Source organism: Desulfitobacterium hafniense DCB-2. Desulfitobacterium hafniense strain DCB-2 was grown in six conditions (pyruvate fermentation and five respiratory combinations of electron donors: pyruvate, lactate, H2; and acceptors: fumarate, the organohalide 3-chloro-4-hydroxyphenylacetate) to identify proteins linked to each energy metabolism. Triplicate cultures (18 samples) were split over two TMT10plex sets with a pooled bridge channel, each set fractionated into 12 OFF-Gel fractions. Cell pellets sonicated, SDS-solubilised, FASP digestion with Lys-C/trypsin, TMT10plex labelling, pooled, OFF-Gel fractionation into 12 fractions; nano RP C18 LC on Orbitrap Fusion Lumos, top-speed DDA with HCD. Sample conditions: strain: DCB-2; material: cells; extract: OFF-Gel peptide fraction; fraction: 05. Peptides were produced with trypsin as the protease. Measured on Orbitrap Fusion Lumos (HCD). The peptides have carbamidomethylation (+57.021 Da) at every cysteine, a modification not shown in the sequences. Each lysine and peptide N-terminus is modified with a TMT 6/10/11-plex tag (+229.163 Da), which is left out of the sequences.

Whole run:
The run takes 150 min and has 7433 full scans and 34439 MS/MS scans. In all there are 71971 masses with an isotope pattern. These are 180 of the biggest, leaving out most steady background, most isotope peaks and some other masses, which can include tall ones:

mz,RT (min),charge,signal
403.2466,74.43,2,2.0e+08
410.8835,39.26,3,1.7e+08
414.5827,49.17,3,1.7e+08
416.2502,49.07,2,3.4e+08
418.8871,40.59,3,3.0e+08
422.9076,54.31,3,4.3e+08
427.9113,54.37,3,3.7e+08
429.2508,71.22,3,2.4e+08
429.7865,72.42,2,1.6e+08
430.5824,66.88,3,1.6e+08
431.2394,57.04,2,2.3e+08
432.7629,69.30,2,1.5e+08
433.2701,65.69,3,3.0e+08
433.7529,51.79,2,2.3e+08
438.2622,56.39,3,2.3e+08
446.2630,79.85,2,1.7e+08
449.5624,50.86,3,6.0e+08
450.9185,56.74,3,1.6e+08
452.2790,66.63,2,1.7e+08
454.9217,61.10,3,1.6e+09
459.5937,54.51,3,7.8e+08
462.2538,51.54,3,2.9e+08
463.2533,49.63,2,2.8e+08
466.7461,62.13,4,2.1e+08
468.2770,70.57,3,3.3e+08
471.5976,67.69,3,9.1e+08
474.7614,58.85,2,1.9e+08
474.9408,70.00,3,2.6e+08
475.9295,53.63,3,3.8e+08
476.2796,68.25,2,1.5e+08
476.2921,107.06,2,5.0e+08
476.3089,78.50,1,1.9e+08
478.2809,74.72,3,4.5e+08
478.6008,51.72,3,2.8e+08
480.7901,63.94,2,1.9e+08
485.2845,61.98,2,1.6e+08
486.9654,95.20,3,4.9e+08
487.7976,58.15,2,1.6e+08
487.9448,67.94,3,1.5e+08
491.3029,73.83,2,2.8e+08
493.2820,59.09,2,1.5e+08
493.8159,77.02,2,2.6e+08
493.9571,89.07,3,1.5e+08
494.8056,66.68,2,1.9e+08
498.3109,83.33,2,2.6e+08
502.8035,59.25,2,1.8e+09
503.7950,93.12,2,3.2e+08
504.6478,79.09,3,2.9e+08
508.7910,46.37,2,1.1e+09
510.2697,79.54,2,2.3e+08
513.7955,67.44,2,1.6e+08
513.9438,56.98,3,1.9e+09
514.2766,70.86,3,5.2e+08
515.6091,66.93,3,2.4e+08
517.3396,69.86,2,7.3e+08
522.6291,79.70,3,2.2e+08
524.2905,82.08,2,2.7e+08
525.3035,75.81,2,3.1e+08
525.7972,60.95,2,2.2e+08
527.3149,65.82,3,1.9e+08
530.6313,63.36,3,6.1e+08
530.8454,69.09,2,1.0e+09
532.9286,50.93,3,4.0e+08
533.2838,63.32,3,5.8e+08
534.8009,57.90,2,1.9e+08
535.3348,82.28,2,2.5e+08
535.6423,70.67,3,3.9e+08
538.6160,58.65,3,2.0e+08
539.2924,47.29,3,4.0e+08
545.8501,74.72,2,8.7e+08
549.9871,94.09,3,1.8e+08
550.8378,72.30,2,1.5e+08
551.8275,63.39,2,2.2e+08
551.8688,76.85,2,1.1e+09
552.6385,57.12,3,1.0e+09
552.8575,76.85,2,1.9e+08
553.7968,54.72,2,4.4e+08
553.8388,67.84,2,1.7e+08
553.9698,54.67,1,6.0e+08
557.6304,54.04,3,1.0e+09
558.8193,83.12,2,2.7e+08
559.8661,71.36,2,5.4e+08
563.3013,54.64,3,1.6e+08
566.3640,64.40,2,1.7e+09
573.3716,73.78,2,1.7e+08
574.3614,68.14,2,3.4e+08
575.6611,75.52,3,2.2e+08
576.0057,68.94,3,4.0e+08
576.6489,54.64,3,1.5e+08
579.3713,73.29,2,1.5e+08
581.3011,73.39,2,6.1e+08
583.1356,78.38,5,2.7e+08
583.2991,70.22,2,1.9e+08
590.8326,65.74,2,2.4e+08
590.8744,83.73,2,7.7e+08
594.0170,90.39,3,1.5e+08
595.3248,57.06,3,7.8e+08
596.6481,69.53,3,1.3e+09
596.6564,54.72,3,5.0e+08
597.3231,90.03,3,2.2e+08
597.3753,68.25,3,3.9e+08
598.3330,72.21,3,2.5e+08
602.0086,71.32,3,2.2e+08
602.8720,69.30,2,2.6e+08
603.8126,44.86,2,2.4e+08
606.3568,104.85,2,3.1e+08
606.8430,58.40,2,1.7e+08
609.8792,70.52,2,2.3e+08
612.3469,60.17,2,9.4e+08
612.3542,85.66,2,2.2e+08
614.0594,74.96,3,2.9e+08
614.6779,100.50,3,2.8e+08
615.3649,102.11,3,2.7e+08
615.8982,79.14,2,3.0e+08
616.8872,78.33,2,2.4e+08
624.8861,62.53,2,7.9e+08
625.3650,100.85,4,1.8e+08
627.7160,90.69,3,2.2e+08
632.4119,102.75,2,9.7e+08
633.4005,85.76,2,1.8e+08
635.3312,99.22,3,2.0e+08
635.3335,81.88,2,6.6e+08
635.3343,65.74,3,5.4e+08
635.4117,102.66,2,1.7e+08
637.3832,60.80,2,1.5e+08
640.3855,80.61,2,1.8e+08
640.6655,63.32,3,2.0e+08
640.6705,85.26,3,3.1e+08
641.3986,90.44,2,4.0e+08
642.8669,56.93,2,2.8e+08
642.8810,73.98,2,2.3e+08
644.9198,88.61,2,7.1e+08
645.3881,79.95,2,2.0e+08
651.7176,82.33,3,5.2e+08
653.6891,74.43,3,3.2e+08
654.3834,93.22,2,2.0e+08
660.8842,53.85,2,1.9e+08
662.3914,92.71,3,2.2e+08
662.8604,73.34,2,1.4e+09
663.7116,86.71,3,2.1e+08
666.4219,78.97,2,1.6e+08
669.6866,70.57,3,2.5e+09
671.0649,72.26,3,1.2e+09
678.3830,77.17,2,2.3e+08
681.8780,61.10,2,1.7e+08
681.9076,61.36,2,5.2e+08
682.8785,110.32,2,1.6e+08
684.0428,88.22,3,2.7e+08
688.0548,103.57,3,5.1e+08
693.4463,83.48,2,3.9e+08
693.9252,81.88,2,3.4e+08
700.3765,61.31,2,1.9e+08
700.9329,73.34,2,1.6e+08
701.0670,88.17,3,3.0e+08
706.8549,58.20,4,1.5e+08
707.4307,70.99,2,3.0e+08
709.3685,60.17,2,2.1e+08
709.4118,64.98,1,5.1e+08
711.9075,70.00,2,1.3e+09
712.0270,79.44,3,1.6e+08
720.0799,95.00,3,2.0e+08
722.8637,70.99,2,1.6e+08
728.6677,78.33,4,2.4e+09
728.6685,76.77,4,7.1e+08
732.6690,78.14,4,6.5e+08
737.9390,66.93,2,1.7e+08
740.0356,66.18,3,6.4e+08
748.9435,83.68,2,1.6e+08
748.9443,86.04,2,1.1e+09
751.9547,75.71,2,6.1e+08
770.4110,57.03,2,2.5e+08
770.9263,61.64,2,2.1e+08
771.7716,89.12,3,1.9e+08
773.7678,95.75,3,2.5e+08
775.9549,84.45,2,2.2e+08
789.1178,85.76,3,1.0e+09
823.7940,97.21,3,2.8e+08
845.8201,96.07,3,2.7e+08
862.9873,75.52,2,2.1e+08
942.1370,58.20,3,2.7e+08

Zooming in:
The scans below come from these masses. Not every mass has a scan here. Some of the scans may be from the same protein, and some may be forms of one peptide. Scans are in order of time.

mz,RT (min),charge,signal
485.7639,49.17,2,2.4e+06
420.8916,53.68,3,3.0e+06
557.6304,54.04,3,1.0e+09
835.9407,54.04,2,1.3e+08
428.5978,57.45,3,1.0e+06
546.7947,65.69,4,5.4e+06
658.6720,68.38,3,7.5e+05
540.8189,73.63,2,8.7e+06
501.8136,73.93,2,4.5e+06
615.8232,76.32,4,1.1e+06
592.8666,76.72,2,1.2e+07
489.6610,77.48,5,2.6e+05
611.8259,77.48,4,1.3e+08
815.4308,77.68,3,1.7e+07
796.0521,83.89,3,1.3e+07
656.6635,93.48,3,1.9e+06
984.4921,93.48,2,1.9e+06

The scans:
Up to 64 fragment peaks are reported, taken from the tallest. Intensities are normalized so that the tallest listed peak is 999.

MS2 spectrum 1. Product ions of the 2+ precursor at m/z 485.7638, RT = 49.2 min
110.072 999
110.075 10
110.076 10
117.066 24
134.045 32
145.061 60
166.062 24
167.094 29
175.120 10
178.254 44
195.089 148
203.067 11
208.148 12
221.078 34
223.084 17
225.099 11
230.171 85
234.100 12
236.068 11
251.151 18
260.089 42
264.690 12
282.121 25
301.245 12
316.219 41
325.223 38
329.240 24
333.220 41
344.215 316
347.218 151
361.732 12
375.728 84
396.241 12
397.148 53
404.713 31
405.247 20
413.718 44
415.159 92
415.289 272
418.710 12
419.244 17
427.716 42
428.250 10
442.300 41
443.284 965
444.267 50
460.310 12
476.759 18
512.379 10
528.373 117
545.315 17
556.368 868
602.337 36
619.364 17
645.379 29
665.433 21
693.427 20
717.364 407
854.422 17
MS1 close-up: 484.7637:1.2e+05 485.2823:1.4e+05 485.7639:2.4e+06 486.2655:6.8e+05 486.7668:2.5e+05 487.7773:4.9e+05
Assigned peaks: y_1 134.045; y_2 221.078; y_4 415.159; b_1 344.215; b_2 443.284; b_3 556.368; b_4 693.427; b_4^2 347.218; b_5^2 375.728; b_6^2 419.244; y_2-H2O 203.067; y_3-H2O 260.089; y_4-H2O 397.148; a_1 316.219; a_2 415.289; a_3 528.373; a_4 665.433; prec-H2O^2 476.759; internal GS-CO 117.066; internal GS 145.061; internal HG-CO 167.094; internal HG 195.089; internal IH 251.151; internal HGS 282.121; Imm-H 110.072; tag ion 230.171
Proposed peptide: NVIHGSD (probable)
Source protein: Nucleoside diphosphate kinase (ndk, B8FZD1)

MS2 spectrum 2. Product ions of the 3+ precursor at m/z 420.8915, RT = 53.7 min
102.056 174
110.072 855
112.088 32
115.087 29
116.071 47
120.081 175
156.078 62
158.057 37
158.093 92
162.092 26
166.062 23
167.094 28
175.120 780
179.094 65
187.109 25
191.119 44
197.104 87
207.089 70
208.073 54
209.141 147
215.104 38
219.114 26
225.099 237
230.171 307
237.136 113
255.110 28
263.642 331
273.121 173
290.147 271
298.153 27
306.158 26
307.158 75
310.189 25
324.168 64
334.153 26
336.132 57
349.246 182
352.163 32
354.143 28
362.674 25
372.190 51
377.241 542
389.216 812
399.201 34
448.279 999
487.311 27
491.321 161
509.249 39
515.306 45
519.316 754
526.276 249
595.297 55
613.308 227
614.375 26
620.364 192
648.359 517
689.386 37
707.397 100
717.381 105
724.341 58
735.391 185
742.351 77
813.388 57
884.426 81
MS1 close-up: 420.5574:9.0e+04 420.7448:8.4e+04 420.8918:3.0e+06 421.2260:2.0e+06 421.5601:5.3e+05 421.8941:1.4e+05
Assigned peaks: y_1 175.120; y_2 290.147; y_3 389.216; y_4 526.276; y_4^2 263.642; y_5 613.308; y_5^2 307.158; y_6 742.351; y_7 813.388; y_8 884.426; b_1 377.241; b_2 448.279; b_3 519.316; b_4 648.359; b_5 735.391; y_1-NH3 158.093; y_2-NH3 273.121; y_3-NH3 372.190; y_4-NH3 509.249; y_5-H2O 595.297; y_5-H2O^2 298.153; y_6-H2O 724.341; y_6-H2O^2 362.674; b_5-H2O 717.381; a_1 349.246; a_3 491.321; a_4 620.364; a_5 707.397; internal VD-CO 187.109; internal SH-CO 197.104; internal SH-H2O 207.089; internal HV-CO 209.141; internal VD 215.104; internal SH 225.099; internal HV 237.136; internal SHV-H2O 306.158; internal SHV 324.168; internal ESH-H2O 336.132; internal HVD 352.163; internal ESH 354.143; Imm-E 102.056; Imm-H 110.072; Imm-R-NH3 112.088; Imm-F 120.081; tag ion 230.171
Proposed peptide: FAAESHVDR (secure)
Source protein: dTDP-glucose 4,6-dehydratase (Dhaf_4468, B8FVR9)

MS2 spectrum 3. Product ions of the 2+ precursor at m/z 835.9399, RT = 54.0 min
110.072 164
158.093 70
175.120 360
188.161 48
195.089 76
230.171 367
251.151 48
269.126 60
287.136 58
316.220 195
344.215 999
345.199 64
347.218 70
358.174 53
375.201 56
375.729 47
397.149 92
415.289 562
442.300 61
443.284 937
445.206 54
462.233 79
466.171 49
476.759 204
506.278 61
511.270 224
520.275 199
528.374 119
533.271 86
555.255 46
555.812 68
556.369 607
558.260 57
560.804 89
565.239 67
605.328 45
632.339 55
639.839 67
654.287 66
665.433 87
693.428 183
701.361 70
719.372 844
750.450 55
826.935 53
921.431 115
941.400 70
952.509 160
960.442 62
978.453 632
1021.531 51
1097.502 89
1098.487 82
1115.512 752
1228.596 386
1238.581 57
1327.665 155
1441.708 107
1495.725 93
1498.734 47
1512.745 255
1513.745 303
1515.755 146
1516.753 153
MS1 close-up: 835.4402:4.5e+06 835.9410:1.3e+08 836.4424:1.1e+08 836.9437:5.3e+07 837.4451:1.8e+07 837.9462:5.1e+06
Relative to scan 1, this peptide measures about 700.35 Da heavier. The peaks in common include scan 1's b_1, b_2, b_3 and b_4. Shifted by that mass: scan 1's y_2 to 921.431 (y_9 here), y_4 to 1115.512 (y_11 here).
Assigned peaks: y_1 175.120; y_3 375.201; y_4 462.233; y_5 533.271; y_6 632.339; y_7 719.372; y_9 921.431; y_10 978.453; y_11 1115.512; y_11^2 558.260; y_12 1228.596; y_13 1327.665; b_1 344.215; b_2 443.284; b_3 556.369; b_4 693.428; b_5 750.450; b_7 952.509; b_7^2 476.759; b_8^2 520.275; b_10^2 605.328; y_1-NH3 158.093; y_2-NH3 287.136; y_3-NH3 358.174; y_4-NH3 445.206; y_7-H2O 701.361; y_10-H2O 960.442; y_11-H2O 1097.502; y_11-NH3 1098.487; b_8-H2O 1021.531; b_8-H2O^2 511.270; b_9-H2O^2 560.804; b_11-H2O^2 639.839; a_1 316.220; a_2 415.289; a_3 528.374; a_4 665.433; prec-H2O^2 826.935; internal HG 195.089; internal IH 251.151; internal HGSD 397.149; Imm-H 110.072; tag ion 230.171
Proposed peptide: NVIHGSDSVASAER (secure)
Source protein: Nucleoside diphosphate kinase (ndk, B8FZD1)

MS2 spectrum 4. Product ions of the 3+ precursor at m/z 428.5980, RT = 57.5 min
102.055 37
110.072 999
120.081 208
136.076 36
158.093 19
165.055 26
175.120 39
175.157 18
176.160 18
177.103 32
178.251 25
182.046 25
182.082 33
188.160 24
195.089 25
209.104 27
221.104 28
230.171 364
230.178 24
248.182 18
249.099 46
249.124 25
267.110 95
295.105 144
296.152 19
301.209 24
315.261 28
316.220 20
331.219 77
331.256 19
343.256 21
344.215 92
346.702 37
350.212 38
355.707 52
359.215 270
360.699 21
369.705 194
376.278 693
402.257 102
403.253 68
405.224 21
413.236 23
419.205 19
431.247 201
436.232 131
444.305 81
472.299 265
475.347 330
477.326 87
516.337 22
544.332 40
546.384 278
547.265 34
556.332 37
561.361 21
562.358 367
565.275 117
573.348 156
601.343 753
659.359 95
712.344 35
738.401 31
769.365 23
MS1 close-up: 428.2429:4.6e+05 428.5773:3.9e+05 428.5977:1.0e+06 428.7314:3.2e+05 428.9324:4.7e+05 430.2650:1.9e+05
Assigned peaks: y_1 376.278; y_2 475.347; y_3 546.384; b_1 359.215; b_2 472.299; b_3 601.343; b_4 738.401; b_4^2 369.705; b_5^2 405.224; b_4-H2O^2 360.699; a_1 331.219; a_2 444.305; a_3 573.348; internal HA 209.104; internal EH-H2O 249.099; internal EH 267.110; Imm-E 102.055; Imm-H 110.072; tag ion 230.171
Proposed peptide: EIEHAVK (secure)
Source protein: DUF1638 domain-containing protein (Dhaf_3882, B8FSB0)

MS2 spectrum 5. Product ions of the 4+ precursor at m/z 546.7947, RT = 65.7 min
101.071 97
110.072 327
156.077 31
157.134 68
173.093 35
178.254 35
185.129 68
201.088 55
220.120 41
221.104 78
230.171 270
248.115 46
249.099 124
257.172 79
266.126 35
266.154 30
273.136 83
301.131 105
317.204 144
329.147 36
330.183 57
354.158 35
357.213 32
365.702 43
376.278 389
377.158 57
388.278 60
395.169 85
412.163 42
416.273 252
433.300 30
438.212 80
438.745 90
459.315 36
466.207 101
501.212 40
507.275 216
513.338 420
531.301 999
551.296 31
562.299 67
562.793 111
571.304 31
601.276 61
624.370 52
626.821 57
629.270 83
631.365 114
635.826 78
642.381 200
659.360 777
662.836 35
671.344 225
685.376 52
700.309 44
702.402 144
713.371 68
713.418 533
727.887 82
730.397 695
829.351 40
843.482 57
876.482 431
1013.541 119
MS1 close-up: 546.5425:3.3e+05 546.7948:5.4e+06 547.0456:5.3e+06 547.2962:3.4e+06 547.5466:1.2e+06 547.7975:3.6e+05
Assigned peaks: y_1 376.278; y_2 513.338; y_2^2 257.172; y_3 642.381; y_4 713.418; y_4^2 357.213; y_5 876.482; y_5^2 438.745; y_6 1013.541; y_6^2 507.275; y_7^2 571.304; y_8^2 635.826; y_9^2 671.344; y_10^2 727.887; b_1 317.204; b_2 416.273; b_3 531.301; b_4 659.360; b_5 730.397; b_6 843.482; y_3-H2O 624.370; y_7-H2O^2 562.299; y_7-NH3^2 562.793; y_8-H2O^2 626.821; y_9-NH3^2 662.836; b_5-NH3 713.371; a_2 388.278; a_4 631.365; a_5 702.402; internal AL-CO 157.134; internal AE-CO 173.093; internal AL 185.129; internal AE 201.088; internal QH 266.126; internal HY-CO 273.136; internal HY 301.131; internal AEQ 329.147; internal EQH-H2O 377.158; internal EQH 395.169; internal AEQH 466.207; internal HYAE 501.212; Imm-Q 101.071; Imm-H 110.072; tag ion 230.171
Proposed peptide: SVDQALAEQHYAEHK (secure)
Source protein: Nucleoside diphosphate kinase (ndk, B8FZD1)

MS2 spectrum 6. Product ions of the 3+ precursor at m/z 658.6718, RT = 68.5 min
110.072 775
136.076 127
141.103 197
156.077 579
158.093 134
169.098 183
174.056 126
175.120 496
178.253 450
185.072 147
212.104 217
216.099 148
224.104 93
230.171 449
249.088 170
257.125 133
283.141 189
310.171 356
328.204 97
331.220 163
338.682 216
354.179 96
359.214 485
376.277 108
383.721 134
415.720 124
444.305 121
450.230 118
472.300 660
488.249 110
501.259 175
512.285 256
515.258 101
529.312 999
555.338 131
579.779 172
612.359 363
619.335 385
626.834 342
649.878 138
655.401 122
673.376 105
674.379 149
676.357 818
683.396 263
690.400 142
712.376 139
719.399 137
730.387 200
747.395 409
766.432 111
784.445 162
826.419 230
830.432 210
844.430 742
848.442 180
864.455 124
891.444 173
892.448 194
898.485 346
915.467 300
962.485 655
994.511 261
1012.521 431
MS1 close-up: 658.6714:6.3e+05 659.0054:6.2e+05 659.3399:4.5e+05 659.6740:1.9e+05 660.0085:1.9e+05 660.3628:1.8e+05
Assigned peaks: nothing assigned
Proposed peptide: unidentified

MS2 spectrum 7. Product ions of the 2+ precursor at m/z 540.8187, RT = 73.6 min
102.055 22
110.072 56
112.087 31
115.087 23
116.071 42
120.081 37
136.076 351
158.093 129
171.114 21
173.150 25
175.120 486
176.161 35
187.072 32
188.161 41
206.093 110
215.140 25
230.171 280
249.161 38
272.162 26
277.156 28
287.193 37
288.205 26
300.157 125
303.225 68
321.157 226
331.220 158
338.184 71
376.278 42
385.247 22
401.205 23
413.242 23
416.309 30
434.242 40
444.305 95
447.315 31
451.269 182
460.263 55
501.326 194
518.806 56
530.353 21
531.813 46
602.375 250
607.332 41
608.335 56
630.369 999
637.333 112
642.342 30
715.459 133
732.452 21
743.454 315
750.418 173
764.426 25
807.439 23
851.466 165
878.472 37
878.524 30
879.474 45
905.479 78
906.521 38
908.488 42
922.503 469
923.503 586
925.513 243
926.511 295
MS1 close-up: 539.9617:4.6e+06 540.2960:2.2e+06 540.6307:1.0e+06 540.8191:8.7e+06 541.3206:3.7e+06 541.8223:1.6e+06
Assigned peaks: y_1 175.120; y_2 338.184; y_3 451.269; y_5 637.333; y_6 750.418; b_1 331.220; b_2 444.305; b_3 501.326; b_4 630.369; b_5 743.454; b_6 906.521; y_1-NH3 158.093; y_2-NH3 321.157; y_3-NH3 434.242; a_1 303.225; a_2 416.309; a_4 602.375; a_5 715.459; a_6 878.524; prec-H2O^2 531.813; internal LG 171.114; internal GE 187.072; internal IY-CO 249.161; internal IY 277.156; internal LGE 300.157; internal LGEI 413.242; Imm-E 102.055; Imm-R-NH3 112.087; Imm-Y 136.076; tag ion 230.171
Proposed peptide: TLGEIYR (secure)
Source protein: Beta sliding clamp (Dhaf_0002, B8FXW7)

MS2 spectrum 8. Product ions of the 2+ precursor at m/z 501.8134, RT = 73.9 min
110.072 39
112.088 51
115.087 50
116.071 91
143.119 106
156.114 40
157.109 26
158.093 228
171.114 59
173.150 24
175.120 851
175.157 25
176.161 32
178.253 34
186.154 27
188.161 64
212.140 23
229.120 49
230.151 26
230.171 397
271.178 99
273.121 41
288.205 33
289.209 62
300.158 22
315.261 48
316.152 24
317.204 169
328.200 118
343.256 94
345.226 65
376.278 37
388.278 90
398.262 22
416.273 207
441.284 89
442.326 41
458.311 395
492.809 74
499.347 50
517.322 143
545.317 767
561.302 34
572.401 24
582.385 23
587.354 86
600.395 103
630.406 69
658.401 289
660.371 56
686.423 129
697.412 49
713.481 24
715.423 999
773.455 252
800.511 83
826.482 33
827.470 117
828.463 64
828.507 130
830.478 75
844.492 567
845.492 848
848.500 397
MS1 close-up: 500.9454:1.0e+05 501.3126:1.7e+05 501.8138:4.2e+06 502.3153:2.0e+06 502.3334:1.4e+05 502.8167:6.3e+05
Assigned peaks: y_1 175.120; y_2 288.205; y_3 345.226; y_4 458.311; y_5 587.354; y_6 686.423; b_1 317.204; b_2 416.273; b_3 545.317; b_4 658.401; b_5 715.423; b_6 828.507; y_1-H2O 157.109; y_1-NH3 158.093; y_2-NH3 271.178; y_3-NH3 328.200; y_4-NH3 441.284; b_2-H2O 398.262; b_5-H2O 697.412; a_1 289.209; a_2 388.278; a_3 517.322; a_4 630.406; a_6 800.511; prec-H2O^2 492.809; internal LG-CO 143.119; internal LG 171.114; internal VE 229.120; internal ELG 300.158; Imm-R-NH3 112.088; tag ion 230.171
Proposed peptide: SVELGIR (secure)
Source protein: Meso-diaminopimelate D-dehydrogenase (Dhaf_0187, B8FZH2)

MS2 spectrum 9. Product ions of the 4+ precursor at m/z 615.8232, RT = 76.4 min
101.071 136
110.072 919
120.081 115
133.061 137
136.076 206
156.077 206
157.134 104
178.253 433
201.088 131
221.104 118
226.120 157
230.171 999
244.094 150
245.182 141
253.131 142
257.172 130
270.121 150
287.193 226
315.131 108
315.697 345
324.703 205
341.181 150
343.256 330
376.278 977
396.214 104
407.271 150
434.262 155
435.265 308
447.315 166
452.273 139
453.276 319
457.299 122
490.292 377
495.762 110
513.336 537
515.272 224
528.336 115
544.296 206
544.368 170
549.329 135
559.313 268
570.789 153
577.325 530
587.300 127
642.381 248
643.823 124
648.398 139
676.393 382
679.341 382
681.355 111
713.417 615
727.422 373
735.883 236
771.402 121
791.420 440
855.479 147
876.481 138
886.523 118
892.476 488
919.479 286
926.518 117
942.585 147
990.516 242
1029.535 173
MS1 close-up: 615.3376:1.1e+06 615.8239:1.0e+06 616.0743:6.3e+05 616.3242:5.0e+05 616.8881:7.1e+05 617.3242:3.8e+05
Compared with scan 5, the neutral mass is about 276.11 Da heavier. Shared peaks include scan 5's y_1, y_2, y_2^2, y_3, y_4 and y_5.
Assigned peaks: y_1 376.278; y_2 513.336; y_2^2 257.172; y_3 642.381; y_4 713.417; y_5 876.481; y_6 1029.535; y_6^2 515.272; y_8^2 643.823; y_9^2 679.341; y_10^2 735.883; y_11^2 771.402; b_1 343.256; b_2 490.292; b_3 577.325; b_4 676.393; b_5 791.420; b_6 919.479; b_7 990.516; y_7-NH3^2 570.789; b_3-H2O 559.313; b_5-CH4SO 727.422; b_6-CH4SO 855.479; b_7-CH4SO 926.518; a_3 549.329; a_4 648.398; internal AE 201.088; internal DQ 244.094; internal DQA 315.131; Imm-Q 101.071; Imm-H 110.072; Imm-Y 136.076; tag ion 230.171
Proposed peptide: LM[+15.9949]SVDQALAEQH[+15.9949]YAEHK (favoured)
Source protein: Nucleoside diphosphate kinase (ndk, B8FZD1), if the peptide is right

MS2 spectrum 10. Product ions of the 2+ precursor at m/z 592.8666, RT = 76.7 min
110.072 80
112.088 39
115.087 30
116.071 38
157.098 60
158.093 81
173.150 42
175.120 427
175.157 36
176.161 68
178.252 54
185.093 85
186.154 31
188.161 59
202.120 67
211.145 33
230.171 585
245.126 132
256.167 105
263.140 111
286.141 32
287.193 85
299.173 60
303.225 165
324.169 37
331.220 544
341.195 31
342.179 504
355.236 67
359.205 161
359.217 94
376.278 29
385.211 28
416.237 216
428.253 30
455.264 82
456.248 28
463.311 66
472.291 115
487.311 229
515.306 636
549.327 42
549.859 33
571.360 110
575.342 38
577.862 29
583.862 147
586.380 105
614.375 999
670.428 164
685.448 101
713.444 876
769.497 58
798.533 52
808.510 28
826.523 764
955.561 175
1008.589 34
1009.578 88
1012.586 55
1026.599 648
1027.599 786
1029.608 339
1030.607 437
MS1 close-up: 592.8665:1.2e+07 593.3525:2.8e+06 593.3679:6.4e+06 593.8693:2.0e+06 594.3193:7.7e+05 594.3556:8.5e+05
Assigned peaks: y_1 175.120; y_3 359.205; y_4 472.291; y_5 571.360; y_6 670.428; y_7 769.497; b_1 359.217; b_2 416.237; b_3 515.306; b_4 614.375; b_5 713.444; b_6 826.523; y_1-NH3 158.093; y_2-NH3 245.126; y_3-H2O 341.195; y_3-NH3 342.179; y_4-NH3 455.264; b_6-H2O 808.510; a_1 331.220; a_3 487.311; a_4 586.380; a_5 685.448; a_6 798.533; prec-H2O^2 583.862; internal GV 157.098; internal PS 185.093; internal LP 211.145; internal GVV 256.167; internal GVVV 355.236; Imm-R-NH3 112.088; tag ion 230.171
Proposed peptide: EGVVVLPSR (secure)
Source protein: Beta sliding clamp (Dhaf_0002, B8FXW7)

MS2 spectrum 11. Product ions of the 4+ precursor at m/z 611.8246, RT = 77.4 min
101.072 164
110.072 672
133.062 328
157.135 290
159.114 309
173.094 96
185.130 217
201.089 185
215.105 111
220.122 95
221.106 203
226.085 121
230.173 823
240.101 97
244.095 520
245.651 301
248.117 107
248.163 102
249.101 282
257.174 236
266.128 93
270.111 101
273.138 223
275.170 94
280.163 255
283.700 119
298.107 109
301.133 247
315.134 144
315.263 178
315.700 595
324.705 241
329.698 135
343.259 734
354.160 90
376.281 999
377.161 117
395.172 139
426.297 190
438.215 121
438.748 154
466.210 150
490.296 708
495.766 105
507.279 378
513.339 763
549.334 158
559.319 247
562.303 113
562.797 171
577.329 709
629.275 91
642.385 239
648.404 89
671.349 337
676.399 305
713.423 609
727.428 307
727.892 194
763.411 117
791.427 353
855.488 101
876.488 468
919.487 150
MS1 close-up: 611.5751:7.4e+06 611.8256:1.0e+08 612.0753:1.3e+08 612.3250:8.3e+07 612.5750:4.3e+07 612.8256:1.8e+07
Relative to scan 5, the neutral mass is about 260.12 Da heavier. Recurring here: scan 5's y_2^2, y_3, y_4, y_5, y_5^2, y_6^2, y_9^2 and y_10^2. Moved by the same mass: that scan's b_1 to 577.329 (b_3 here), b_2 to 676.399 (b_4 here), b_3 to 791.427 (b_5 here), b_4 to 919.487 (b_6 here).
Assigned peaks: y_1 376.281; y_2 513.339; y_2^2 257.174; y_3 642.385; y_4 713.423; y_5 876.488; y_5^2 438.748; y_6^2 507.279; y_9^2 671.349; y_10^2 727.892; y_11^2 763.411; b_1 343.259; b_2 490.296; b_3 577.329; b_4 676.399; b_5 791.427; b_6 919.487; y_7-H2O^2 562.303; y_7-NH3^2 562.797; b_2-CH4SO 426.297; b_3-H2O 559.319; b_5-CH4SO 727.428; b_6-CH4SO 855.488; a_1 315.263; a_3 549.334; a_4 648.404; internal AL-CO 157.135; internal AE-CO 173.094; internal AL 185.130; internal AE 201.089; internal VD 215.105; internal DQ 244.095; internal QH 266.128; internal HY-CO 273.138; internal HY 301.133; internal DQA 315.134; internal EQH-H2O 377.161; internal EQH 395.172; internal AEQH 466.210; Imm-Q 101.072; Imm-H 110.072; tag ion 230.173
Proposed peptide: LM[+15.9949]SVDQALAEQHYAEHK (secure)
Source protein: Nucleoside diphosphate kinase (ndk, B8FZD1)

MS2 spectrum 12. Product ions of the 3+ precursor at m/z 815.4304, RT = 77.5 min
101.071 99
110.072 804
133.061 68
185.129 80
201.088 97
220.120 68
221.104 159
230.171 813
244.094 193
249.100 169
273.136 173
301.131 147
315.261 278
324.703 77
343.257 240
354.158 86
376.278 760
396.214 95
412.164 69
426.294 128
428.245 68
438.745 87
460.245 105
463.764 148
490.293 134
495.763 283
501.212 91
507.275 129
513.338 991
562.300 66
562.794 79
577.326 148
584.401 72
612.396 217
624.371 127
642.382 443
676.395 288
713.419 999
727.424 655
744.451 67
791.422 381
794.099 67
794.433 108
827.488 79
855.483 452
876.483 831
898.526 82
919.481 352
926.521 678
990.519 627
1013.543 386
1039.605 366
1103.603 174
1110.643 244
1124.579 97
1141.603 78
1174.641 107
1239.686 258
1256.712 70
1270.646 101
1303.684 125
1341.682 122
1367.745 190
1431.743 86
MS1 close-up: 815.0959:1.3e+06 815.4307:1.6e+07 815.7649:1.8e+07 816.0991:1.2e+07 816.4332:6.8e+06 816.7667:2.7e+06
The same neutral mass as scan 11, at another charge and at about the same time. Shared peaks include that scan's b_6, y_1, y_2, y_3, y_4, y_5, y_5^2 and y_6^2.
Assigned peaks: y_1 376.278; y_2 513.338; y_3 642.382; y_4 713.419; y_5 876.483; y_5^2 438.745; y_6 1013.543; y_6^2 507.275; y_7 1141.603; y_8 1270.646; y_9 1341.682; b_1 343.257; b_2 490.293; b_3 577.326; b_4 676.395; b_5 791.422; b_6 919.481; b_7 990.519; b_8 1103.603; b_9 1174.641; b_10 1303.684; b_11 1431.743; y_3-H2O 624.371; y_7-NH3 1124.579; y_7-H2O^2 562.300; y_7-NH3^2 562.794; b_2-CH4SO 426.294; b_4-CH4SO 612.396; b_5-CH4SO 727.424; b_6-CH4SO 855.483; b_7-CH4SO 926.521; b_8-CH4SO 1039.605; b_9-CH4SO 1110.643; b_10-CH4SO 1239.686; b_11-CH4SO 1367.745; a_1 315.261; prec-CH4SO^3 794.099; internal AL 185.129; internal AE 201.088; internal DQ 244.094; internal HY-CO 273.136; internal HY 301.131; internal HYAE 501.212; Imm-Q 101.071; Imm-H 110.072; tag ion 230.171; prec-CH4SO^3+i 794.433
Proposed peptide: LM[+15.9949]SVDQALAEQHYAEHK (secure)
Source protein: Nucleoside diphosphate kinase (ndk, B8FZD1)

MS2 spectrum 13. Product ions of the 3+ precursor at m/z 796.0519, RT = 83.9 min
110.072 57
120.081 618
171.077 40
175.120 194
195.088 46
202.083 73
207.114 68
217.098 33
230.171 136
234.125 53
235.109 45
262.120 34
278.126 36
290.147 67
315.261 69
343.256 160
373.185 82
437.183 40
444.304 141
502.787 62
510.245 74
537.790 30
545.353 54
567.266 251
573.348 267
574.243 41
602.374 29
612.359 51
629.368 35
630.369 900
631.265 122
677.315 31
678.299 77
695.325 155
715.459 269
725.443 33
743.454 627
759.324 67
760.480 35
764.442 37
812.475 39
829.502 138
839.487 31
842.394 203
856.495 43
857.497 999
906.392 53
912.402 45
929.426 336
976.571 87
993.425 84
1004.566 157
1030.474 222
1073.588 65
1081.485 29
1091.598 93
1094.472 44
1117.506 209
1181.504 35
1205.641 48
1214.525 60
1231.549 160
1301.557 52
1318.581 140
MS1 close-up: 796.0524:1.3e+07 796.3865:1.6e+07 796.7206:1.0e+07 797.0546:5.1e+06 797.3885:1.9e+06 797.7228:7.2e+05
Assigned peaks: y_1 175.120; y_2 290.147; y_3 437.183; y_4 574.243; y_5 631.265; y_6 759.324; y_7 906.392; y_8 993.425; y_9 1094.472; y_10 1181.504; b_1 343.256; b_2 444.304; b_3 573.348; b_4 630.369; b_5 743.454; b_6 857.497; b_7 1004.566; b_8 1091.598; b_9 1205.641; y_3-CH4SO 373.185; y_4-CH4SO 510.245; y_5-CH4SO 567.266; y_6-CH4SO 695.325; y_7-CH4SO 842.394; y_8-CH4SO 929.426; y_9-CH4SO 1030.474; y_10-CH4SO 1117.506; y_11-CH4SO 1231.549; y_12-CH4SO 1318.581; b_4-H2O 612.359; b_5-H2O 725.443; b_6-H2O 839.487; b_8-H2O 1073.588; a_1 315.261; a_3 545.353; a_4 602.374; a_5 715.459; a_6 829.502; a_7 976.571; internal GH 195.088; internal SN 202.083; internal FS-CO 207.114; internal FS-H2O 217.098; internal NF-CO 234.125; internal FS 235.109; internal NF 262.120; Imm-H 110.072; Imm-F 120.081; tag ion 230.171
Proposed peptide: LTEGLNFSNSTSFQGHM[+15.9949]DR (secure)
Source protein: O-antigen ligase-related domain-containing protein (Dhaf_4494, B8FWJ7)

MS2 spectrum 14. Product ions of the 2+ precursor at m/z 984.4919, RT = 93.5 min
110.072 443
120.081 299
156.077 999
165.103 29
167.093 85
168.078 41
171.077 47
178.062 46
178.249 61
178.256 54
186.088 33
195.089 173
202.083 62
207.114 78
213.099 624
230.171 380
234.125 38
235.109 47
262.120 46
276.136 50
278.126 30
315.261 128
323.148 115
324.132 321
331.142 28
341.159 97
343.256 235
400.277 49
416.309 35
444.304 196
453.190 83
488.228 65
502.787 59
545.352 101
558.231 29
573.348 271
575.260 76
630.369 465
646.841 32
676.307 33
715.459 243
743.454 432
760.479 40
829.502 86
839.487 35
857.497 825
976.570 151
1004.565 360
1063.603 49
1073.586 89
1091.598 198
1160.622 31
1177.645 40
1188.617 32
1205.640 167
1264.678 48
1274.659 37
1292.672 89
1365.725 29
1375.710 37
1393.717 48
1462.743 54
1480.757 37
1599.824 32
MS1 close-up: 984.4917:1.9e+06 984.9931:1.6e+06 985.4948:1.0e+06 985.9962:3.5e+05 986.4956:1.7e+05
Relative to scan 13, this peptide measures about 418.16 Da lighter. Shared peaks include that scan's b_2, b_3, b_4, b_5, b_6, b_7, b_8 and b_9. Shifted by that mass: that scan's y_4 to 156.077 (y_1 here), y_5 to 213.099 (y_2 here), y_6 to 341.159 (y_3 here), y_7 to 488.228 (y_4 here), y_8 to 575.260 (y_5 here).
Assigned peaks: y_1 156.077; y_2 213.099; y_3 341.159; y_4 488.228; y_5 575.260; y_6 676.307; b_1 343.256; b_2 444.304; b_3 573.348; b_4 630.369; b_5 743.454; b_6 857.497; b_7 1004.565; b_8 1091.598; b_9 1205.640; b_10 1292.672; b_11 1393.717; b_12 1480.757; y_2-H2O 195.089; y_3-H2O 323.148; y_3-NH3 324.132; y_5-NH3 558.231; b_6-H2O 839.487; b_8-H2O 1073.586; b_9-NH3 1188.617; b_10-H2O 1274.659; b_11-H2O 1375.710; b_12-H2O 1462.743; a_1 315.261; a_2 416.309; a_3 545.352; a_5 715.459; a_6 829.502; a_7 976.570; a_8 1063.603; a_9 1177.645; a_10 1264.678; a_11 1365.725; internal QG 186.088; internal SN 202.083; internal FS-CO 207.114; internal NF-CO 234.125; internal FS 235.109; internal NF 262.120; internal FQ 276.136; Imm-H 110.072; Imm-F 120.081; tag ion 230.171
Proposed peptide: LTEGLNFSNSTSFQGH (secure)
Source protein: O-antigen ligase-related domain-containing protein (Dhaf_4494, B8FWJ7)

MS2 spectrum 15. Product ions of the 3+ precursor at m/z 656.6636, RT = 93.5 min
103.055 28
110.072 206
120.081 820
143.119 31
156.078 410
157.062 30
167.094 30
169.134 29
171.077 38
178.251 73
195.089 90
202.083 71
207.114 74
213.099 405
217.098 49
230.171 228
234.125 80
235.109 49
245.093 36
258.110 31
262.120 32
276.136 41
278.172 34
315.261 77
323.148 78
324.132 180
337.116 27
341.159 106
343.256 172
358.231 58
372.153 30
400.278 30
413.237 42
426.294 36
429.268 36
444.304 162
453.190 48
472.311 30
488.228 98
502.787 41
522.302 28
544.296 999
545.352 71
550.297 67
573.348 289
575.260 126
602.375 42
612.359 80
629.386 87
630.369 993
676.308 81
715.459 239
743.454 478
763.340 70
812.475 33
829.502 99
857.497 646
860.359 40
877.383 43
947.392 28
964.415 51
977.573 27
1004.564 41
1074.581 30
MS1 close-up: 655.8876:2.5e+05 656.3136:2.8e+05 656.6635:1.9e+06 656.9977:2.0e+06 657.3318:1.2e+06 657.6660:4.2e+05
Same neutral mass as scan 14, at another charge and at about the same time. The peaks in common include that scan's b_6, b_7, y_1, y_2, y_3, y_4, y_5 and y_6.
Assigned peaks: y_1 156.078; y_2 213.099; y_3 341.159; y_4 488.228; y_5 575.260; y_6 676.308; y_7 763.340; y_8 877.383; y_9 964.415; b_1 343.256; b_2 444.304; b_3 573.348; b_4 630.369; b_5 743.454; b_6 857.497; b_7 1004.564; y_2-H2O 195.089; y_3-H2O 323.148; y_3-NH3 324.132; y_8-NH3 860.359; y_9-NH3 947.392; b_2-H2O 426.294; b_4-H2O 612.359; b_8-NH3 1074.581; a_1 315.261; a_3 545.352; a_4 602.375; a_5 715.459; a_6 829.502; internal SN 202.083; internal FS-CO 207.114; internal FS-H2O 217.098; internal NF-CO 234.125; internal FS 235.109; internal NF 262.120; internal FQ 276.136; Imm-H 110.072; Imm-F 120.081; tag ion 230.171
Proposed peptide: LTEGLNFSNSTSFQGH (secure)
Source protein: O-antigen ligase-related domain-containing protein (Dhaf_4494, B8FWJ7)

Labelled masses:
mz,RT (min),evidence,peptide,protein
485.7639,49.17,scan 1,NVIHGSD,ndk
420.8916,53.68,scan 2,FAAESHVDR,"dTDP-glucose 4,6-dehydratase (B8FVR9)"
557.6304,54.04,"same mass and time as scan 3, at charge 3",NVIHGSDSVASAER,ndk
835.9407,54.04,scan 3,NVIHGSDSVASAER,ndk
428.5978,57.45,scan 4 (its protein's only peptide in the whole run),EIEHAVK,DUF1638 domain-containing protein (B8FSB0) (rests on one peptide)
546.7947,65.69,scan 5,SVDQALAEQHYAEHK,ndk
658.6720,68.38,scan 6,unassigned,-
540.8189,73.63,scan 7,TLGEIYR,Beta sliding clamp (B8FXW7)
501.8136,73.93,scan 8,SVELGIR,Meso-diaminopimelate D-dehydrogenase (B8FZH2)
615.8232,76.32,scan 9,LM[+15.9949]SVDQALAEQH[+15.9949]YAEHK (uncertain),"ndk, if the peptide is right"
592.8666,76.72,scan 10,EGVVVLPSR,Beta sliding clamp (B8FXW7)
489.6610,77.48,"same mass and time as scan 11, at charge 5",LM[+15.9949]SVDQALAEQHYAEHK,ndk
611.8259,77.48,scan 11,LM[+15.9949]SVDQALAEQHYAEHK,ndk
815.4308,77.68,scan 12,LM[+15.9949]SVDQALAEQHYAEHK,ndk
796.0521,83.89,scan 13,LTEGLNFSNSTSFQGHM[+15.9949]DR,O-antigen ligase-related domain-containing protein (B8FWJ7)
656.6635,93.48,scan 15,LTEGLNFSNSTSFQGH,O-antigen ligase-related domain-containing protein (B8FWJ7)
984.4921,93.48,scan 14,LTEGLNFSNSTSFQGH,O-antigen ligase-related domain-containing protein (B8FWJ7)

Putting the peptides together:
- Scans 1, 3, 5, 11 and 12: 4 peptides of Nucleoside diphosphate kinase (ndk, B8FZD1). These scans cover residues 37-53 and 112-125 of its 149 residues. Scan 9 may belong here too.
- Scans 7 and 10: 2 peptides of Beta sliding clamp (Dhaf_0002, B8FXW7). These scans cover residues 64-72 and 198-204 of its 367 residues.
- Scans 13, 14 and 15: 2 peptides of O-antigen ligase-related domain-containing protein (Dhaf_4494, B8FWJ7). These scans cover residues 301-319 of its 447 residues.